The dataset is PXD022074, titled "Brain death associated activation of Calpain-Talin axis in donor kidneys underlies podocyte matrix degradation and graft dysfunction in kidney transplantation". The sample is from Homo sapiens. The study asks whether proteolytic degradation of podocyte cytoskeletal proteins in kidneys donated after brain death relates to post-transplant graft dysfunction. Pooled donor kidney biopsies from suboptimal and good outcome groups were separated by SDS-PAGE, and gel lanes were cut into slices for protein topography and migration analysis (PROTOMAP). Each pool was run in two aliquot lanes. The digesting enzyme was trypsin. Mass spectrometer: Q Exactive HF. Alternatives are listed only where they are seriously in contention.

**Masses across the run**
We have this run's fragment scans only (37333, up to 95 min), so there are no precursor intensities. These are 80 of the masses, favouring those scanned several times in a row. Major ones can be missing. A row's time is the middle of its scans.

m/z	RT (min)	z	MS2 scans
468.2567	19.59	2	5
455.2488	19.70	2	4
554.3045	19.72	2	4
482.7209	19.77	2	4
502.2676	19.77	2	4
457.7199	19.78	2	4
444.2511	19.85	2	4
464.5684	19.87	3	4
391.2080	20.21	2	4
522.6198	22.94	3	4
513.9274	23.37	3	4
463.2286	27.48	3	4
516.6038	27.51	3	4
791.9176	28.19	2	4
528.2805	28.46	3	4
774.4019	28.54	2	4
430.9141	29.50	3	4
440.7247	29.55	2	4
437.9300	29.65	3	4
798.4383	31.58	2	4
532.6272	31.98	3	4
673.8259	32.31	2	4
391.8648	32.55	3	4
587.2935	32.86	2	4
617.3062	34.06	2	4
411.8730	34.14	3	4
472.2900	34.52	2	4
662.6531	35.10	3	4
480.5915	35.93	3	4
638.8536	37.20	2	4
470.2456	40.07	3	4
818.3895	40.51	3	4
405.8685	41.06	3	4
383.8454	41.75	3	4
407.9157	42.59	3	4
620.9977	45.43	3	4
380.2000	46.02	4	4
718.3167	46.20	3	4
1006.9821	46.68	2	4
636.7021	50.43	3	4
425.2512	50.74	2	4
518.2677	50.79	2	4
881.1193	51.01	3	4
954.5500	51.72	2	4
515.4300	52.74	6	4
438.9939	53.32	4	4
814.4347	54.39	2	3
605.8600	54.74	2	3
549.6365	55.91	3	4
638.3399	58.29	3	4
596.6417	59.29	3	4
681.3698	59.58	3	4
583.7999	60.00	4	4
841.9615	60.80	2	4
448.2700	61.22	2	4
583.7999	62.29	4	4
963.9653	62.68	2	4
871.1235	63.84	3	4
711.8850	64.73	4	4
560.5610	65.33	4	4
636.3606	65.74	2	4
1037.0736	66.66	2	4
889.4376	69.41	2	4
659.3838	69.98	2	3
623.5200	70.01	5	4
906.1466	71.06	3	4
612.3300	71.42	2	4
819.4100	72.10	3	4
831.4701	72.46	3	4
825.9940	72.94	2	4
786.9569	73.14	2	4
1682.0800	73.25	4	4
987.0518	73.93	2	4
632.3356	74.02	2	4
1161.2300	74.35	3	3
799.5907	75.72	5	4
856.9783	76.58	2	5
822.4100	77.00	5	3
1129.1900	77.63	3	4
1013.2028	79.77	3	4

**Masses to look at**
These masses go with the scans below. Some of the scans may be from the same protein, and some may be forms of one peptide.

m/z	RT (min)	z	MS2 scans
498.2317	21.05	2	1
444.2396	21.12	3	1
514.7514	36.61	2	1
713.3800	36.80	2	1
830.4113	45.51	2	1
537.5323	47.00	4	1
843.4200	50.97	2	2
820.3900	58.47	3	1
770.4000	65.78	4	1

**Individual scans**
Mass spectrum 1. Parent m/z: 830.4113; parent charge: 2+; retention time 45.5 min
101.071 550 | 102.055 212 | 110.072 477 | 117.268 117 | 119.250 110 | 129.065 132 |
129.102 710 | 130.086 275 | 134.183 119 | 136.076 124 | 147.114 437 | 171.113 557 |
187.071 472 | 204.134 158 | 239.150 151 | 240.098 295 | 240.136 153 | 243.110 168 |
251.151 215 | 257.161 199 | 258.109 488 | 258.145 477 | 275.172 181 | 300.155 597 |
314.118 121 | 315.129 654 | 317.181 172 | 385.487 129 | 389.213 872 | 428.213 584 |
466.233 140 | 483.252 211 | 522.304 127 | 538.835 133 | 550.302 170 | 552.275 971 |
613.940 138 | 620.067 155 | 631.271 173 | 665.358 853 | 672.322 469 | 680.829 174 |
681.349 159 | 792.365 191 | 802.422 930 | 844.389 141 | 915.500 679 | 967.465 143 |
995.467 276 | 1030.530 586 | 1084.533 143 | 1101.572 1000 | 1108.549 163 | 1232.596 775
Shortlist:
1. LGEQMADLHLYNQK, high, 99%
Protein: Fructosamine-3-kinase (FN3K, Q9H479)
Fragment ions: y(1) = 147.114, y(2) = 275.172, y(3) = 389.213, y(4) = 552.275, y(5) = 665.358, y(6) = 802.422, y(7) = 915.500, y(8) = 1030.530, y(9) = 1101.572, y(10) = 1232.596, y(11) 2+ = 680.829, b(2) = 171.113, b(3) = 300.155, b(4) = 428.213, b(9) = 995.467, b(10) = 1108.549, y(1)-H2O = 129.102, y(1)-NH3 = 130.086, y(2)-H2O = 257.161, y(2)-NH3 = 258.145, y(9)-NH3 = 1084.533, y(11)-NH3 2+ = 672.322, a(9) = 967.465, internal GE = 187.071, internal EQ-H2O = 240.098, internal NQ = 243.110, internal LH = 251.151, internal EQ = 258.109, internal GEQ = 315.129, imm. Q = 101.071, imm. E = 102.055, imm. H = 110.072, imm. Y = 136.076

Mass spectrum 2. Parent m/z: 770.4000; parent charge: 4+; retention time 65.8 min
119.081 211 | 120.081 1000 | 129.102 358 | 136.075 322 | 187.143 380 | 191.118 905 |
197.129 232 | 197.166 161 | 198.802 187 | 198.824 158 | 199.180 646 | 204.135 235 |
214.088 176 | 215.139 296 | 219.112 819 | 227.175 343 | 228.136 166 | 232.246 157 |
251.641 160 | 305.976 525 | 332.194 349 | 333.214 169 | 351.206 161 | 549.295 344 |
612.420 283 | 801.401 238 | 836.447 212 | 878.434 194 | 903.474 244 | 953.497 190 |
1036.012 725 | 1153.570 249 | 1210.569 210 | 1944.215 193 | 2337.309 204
Shortlist:
1. AFIITLN[Deamidated]SFGTELSKEDRETLYPTFGK, medium, 65%
2. AFIITLNSFGTELSKEDRETLYPTFGK isolated at M+1, very low, 25%
Either deamidation, or the instrument picked a heavier isotope.
Protein: V-type proton ATPase subunit d 2 (ATP6V0D2, Q8N8Y2)
Fragment ions (first sequence): y(2) = 204.135, y(3) = 351.206, y(5) = 549.295, y(18) 2+ = 1036.012, y(21) 2+ = 1210.569, b(2) = 219.112, b(3) = 332.194, y(1)-H2O = 129.102, a(2) = 191.118, internal IT-CO = 187.143, internal IT-H2O = 197.129, internal II-CO = 199.180, internal IT = 215.139, internal II = 227.175, imm. F = 120.081, imm. Y = 136.075

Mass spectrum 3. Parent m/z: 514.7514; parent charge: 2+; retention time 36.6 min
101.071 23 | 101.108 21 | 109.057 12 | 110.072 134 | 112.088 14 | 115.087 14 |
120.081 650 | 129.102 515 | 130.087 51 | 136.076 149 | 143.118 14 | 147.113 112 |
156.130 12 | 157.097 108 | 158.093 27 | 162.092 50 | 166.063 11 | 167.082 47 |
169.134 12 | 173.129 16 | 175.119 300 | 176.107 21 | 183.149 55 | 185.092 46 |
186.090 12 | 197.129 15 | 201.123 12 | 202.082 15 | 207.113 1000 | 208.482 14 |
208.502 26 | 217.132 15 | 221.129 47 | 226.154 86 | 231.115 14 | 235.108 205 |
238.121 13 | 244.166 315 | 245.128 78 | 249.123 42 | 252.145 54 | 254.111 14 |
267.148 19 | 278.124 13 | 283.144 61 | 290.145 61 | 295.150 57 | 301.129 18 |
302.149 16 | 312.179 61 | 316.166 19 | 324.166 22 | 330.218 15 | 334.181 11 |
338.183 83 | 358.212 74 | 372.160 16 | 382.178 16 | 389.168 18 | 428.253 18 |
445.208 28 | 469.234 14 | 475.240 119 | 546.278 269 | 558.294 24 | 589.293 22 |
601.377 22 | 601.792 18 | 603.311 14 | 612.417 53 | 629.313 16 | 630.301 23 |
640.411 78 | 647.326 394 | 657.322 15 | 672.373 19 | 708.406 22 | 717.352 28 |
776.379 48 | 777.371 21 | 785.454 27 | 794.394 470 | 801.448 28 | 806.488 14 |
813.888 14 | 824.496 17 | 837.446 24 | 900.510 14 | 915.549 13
Shortlist:
1. SFFTAYHR, high, 99%
Protein: Fructosamine-3-kinase (FN3K, Q9H479)
Fragment ions: y(1) = 175.119, y(2) = 312.179, y(3) = 475.240, y(4) = 546.278, y(5) = 647.326, y(5) 2+ = 324.166, y(6) = 794.394, b(2) = 235.108, b(3) = 382.178, y(1)-NH3 = 158.093, y(2)-NH3 = 295.150, y(5)-H2O = 629.313, y(5)-NH3 = 630.301, y(6)-H2O = 776.379, y(6)-NH3 = 777.371, a(2) = 207.113, internal FT-CO = 221.129, internal FT-H2O = 231.115, internal FT = 249.123, internal YH = 301.129, imm. H = 110.072, imm. R-NH3 = 112.088, imm. F = 120.081, imm. Y = 136.076
Apparently also in the isolation window: KVEAPFIPK (2+, m/z 514.81): y(1) = 147.113, y(2) = 244.166, b(4) = 428.253, b(6) = 672.373, b(7) = 785.454, y(7) = 801.448

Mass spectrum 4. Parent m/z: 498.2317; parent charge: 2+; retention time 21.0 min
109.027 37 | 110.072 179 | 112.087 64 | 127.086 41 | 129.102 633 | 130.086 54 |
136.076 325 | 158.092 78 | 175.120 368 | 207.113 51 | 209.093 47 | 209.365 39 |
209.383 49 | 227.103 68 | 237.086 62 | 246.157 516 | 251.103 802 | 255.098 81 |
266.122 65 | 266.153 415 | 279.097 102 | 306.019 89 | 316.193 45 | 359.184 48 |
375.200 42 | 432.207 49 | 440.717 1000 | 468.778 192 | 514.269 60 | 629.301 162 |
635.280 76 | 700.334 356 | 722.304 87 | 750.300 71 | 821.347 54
Shortlist:
1. DYADREAR, high, 99%
Protein: Fructosamine-3-kinase (FN3K, Q9H479)
Fragment ions: y(1) = 175.120, y(2) = 246.157, y(3) = 375.200, y(4) 2+ = 266.153, y(6) 2+ = 359.184, y(7) 2+ = 440.717, b(2) = 279.097, b(6) = 750.300, b(7) = 821.347, y(1)-NH3 = 158.092, y(4)-NH3 = 514.269, y(5)-NH3 = 629.301, y(6)-NH3 = 700.334, y(7)-NH3 2+ = 432.207, a(2) = 251.103, imm. R-NH3 = 112.087, imm. Y = 136.076

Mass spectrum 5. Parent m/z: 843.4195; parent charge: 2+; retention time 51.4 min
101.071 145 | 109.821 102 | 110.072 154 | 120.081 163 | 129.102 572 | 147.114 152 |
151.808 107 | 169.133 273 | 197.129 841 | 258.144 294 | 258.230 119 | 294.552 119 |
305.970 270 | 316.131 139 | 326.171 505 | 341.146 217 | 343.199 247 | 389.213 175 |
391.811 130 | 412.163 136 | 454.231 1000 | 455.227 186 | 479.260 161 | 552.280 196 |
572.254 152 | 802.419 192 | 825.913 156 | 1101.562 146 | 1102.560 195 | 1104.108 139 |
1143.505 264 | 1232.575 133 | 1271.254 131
Against scan 1, the neutral mass is about 26.02 Da heavier. The peaks in common include that scan's y(1), y(3), y(4), y(6) and y(9). Moved by the same mass: that scan's b(2) to 197.129, b(3) to 326.171, b(4) to 454.231.
Shortlist:
1. [Delta:H(2)C(2)]-LGEQMADLHLYNQK, fairly high, 90%
Protein: Fructosamine-3-kinase (FN3K, Q9H479)
Fragment ions: y(1) = 147.114, y(3) = 389.213, y(4) = 552.280, y(6) = 802.419, y(9) = 1101.562, b(2) = 197.129, b(3) = 326.171, b(4) = 454.231, y(1)-H2O = 129.102, y(2)-NH3 = 258.144, a(2) = 169.133, internal DLHL = 479.260, imm. Q = 101.071, imm. H = 110.072, y(9) 13C = 1102.560

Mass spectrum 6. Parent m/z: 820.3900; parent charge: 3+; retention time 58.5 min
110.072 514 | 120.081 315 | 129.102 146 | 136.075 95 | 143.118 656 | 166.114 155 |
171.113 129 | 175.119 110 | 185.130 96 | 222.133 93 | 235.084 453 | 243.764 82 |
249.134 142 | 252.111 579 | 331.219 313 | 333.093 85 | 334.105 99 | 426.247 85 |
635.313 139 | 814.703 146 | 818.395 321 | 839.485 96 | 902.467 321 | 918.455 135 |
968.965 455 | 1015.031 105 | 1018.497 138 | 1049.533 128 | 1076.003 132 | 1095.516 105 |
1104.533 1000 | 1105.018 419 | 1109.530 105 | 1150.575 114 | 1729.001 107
Shortlist:
1. NHGDVTAEVMC[Carbamidomethyl]PILEFEADRR, fairly high, 90%
Protein: V-type proton ATPase subunit d 2 (ATP6V0D2, Q8N8Y2)
Fragment ions: y(1) = 175.119, y(2) = 331.219, y(2) 2+ = 166.114, y(13) 2+ = 818.395, y(15) 2+ = 918.455, y(16) 2+ = 968.965, y(17) 2+ = 1018.497, y(18) 2+ = 1076.003, y(19) 2+ = 1104.533, b(2) = 252.111, y(19)-H2O 2+ = 1095.516, b(2)-NH3 = 235.084, p-NH3 3+ = 814.703, imm. H = 110.072, imm. F = 120.081

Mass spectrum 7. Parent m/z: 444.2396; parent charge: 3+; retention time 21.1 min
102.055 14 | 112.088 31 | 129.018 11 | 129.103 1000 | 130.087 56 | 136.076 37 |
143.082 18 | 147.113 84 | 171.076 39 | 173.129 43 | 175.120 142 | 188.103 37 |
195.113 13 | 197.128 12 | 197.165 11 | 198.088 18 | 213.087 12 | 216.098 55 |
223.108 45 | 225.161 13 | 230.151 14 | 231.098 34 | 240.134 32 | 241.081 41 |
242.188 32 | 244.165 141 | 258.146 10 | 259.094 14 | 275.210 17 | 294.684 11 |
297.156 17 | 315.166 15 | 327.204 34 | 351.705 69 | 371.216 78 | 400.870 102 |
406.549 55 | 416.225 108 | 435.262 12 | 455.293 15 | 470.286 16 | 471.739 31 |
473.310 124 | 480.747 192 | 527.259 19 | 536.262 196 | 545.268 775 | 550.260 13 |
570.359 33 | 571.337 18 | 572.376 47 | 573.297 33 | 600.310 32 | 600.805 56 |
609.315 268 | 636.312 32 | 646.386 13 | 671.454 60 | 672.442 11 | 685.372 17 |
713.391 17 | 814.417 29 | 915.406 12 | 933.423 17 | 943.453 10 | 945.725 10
Shortlist:
1. LKEEENTVGRR, high, 99%
Protein: Fructosamine-3-kinase (FN3K, Q9H479)
Fragment ions: y(1) = 175.120, y(5) 2+ = 294.684, y(6) 2+ = 351.705, y(7) 2+ = 416.225, y(8) 2+ = 480.747, y(9) 2+ = 545.268, y(10) 2+ = 609.315, y(10) 3+ = 406.549, b(2) = 242.188, b(5) 2+ = 315.166, y(3)-NH3 = 371.216, y(4)-NH3 = 470.286, y(5)-NH3 = 571.337, y(6)-NH3 = 685.372, y(7)-NH3 = 814.417, y(8)-NH3 = 943.453, y(8)-H2O 2+ = 471.739, y(9)-H2O 2+ = 536.262, y(10)-H2O 2+ = 600.310, y(10)-NH3 2+ = 600.805, b(2)-NH3 = 225.161, internal NT-CO = 188.103, internal NT-H2O = 198.088, internal NT = 216.098, internal KE-CO = 230.151, internal EE-CO = 231.098, internal KE-H2O = 240.134, internal EE-H2O = 241.081, internal KE = 258.146, internal EE = 259.094, imm. E = 102.055, imm. R-NH3 = 112.088

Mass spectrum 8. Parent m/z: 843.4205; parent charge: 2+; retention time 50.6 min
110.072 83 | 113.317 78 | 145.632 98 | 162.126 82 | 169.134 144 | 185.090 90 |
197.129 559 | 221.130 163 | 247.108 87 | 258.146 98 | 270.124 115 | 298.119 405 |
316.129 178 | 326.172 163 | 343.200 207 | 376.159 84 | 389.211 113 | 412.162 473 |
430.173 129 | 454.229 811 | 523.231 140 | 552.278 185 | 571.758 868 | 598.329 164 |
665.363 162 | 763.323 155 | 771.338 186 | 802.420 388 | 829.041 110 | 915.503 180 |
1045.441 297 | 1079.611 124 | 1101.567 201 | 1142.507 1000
The same precursor as scan 5. Recurring here: scan 5's b(2), b(3), b(4), y(3), y(4), y(6) and y(9).
Shortlist:
1. [Delta:H(2)C(2)]-LGEQMADLHLYNQK, fairly high, 90%
Protein: Fructosamine-3-kinase (FN3K, Q9H479)
Fragment ions: y(3) = 389.211, y(4) = 552.278, y(5) = 665.363, y(6) = 802.420, y(7) = 915.503, y(9) = 1101.567, b(2) = 197.129, b(3) = 326.172, b(4) = 454.229, b(7) = 771.338, y(2)-NH3 = 258.146, a(2) = 169.134, imm. H = 110.072

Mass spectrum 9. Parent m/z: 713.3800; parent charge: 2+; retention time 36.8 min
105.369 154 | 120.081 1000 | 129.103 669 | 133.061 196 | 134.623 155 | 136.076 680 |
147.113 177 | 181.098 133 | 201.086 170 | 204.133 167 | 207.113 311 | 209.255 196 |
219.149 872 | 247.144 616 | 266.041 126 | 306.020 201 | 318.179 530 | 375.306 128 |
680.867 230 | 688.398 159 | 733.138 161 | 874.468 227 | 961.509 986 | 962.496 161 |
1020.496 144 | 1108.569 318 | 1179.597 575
Shortlist:
1. FVAFSGEGQSLRK, high, 99%
Protein: Ubiquitin recognition factor in ER-associated degradation protein 1 (UFD1, Q92890)
Fragment ions: y(1) = 147.113, y(6) = 688.398, y(8) = 874.468, y(9) = 961.509, y(10) = 1108.569, y(11) = 1179.597, b(2) = 247.144, b(3) = 318.179, y(1)-H2O = 129.103, a(2) = 219.149, imm. F = 120.081

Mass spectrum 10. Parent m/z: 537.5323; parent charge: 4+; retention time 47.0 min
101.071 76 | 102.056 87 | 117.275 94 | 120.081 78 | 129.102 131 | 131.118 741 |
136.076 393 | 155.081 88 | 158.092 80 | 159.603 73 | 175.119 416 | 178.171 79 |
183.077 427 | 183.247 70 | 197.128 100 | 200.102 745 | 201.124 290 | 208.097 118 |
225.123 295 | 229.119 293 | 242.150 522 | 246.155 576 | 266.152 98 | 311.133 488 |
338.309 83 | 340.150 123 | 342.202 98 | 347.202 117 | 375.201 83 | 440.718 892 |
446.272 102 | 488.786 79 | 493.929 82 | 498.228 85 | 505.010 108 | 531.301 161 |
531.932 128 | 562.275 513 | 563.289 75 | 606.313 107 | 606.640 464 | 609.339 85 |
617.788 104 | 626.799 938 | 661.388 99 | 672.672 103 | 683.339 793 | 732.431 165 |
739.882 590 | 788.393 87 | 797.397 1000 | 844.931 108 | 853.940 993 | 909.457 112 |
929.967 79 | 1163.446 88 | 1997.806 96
Against scan 4, this peptide measures about 1151.65 Da heavier. The peaks in common include scan 4's y(1), y(2), y(3), y(4) 2+ and y(7) 2+.
Shortlist:
1. LQAQLDLIEKDYADREAR, high, 99%
Protein: Fructosamine-3-kinase (FN3K, Q9H479)
Fragment ions: y(1) = 175.119, y(2) = 246.155, y(3) = 375.201, y(4) = 531.301, y(4) 2+ = 266.152, y(7) 2+ = 440.718, y(8) 2+ = 498.228, y(9) 2+ = 562.275, y(10) 2+ = 626.799, y(11) 2+ = 683.339, y(12) 2+ = 739.882, y(13) 2+ = 797.397, y(13) 3+ = 531.932, y(14) 2+ = 853.940, b(2) = 242.150, y(1)-NH3 = 158.092, y(10)-H2O 2+ = 617.788, y(13)-H2O 2+ = 788.393, y(14)-H2O 2+ = 844.931, y(15)-NH3 2+ = 909.457, b(2)-NH3 = 225.123, internal QA = 200.102, internal LD-CO = 201.124, internal LD = 229.119, internal LDL = 342.202, imm. Q = 101.071, imm. E = 102.056, imm. Y = 136.076

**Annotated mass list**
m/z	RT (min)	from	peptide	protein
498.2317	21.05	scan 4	DYADREAR	FN3K
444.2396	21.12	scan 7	LKEEENTVGRR	FN3K
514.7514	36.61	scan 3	SFFTAYHR	FN3K
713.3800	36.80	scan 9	FVAFSGEGQSLRK	UFD1
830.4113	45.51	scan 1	LGEQMADLHLYNQK	FN3K
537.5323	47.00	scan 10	LQAQLDLIEKDYADREAR	FN3K
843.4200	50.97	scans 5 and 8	[Delta:H(2)C(2)]-LGEQMADLHLYNQK	FN3K
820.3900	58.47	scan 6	NHGDVTAEVMC[Carbamidomethyl]PILEFEADRR	ATP6V0D2
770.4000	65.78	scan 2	AFIITLN[Deamidated]SFGTELSKEDRETLYPTFGK (uncertain)	ATP6V0D2

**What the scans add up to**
- Scans 1, 3, 4, 5, 7, 8 and 10: 5 peptides of Fructosamine-3-kinase (FN3K, Q9H479). These scans cover residues 103-116, 121-131, 173-190 and 258-265 of its 309 residues.
- Scans 2 and 6: 2 peptides of V-type proton ATPase subunit d 2 (ATP6V0D2, Q8N8Y2). These scans cover residues 199-246 of its 350 residues.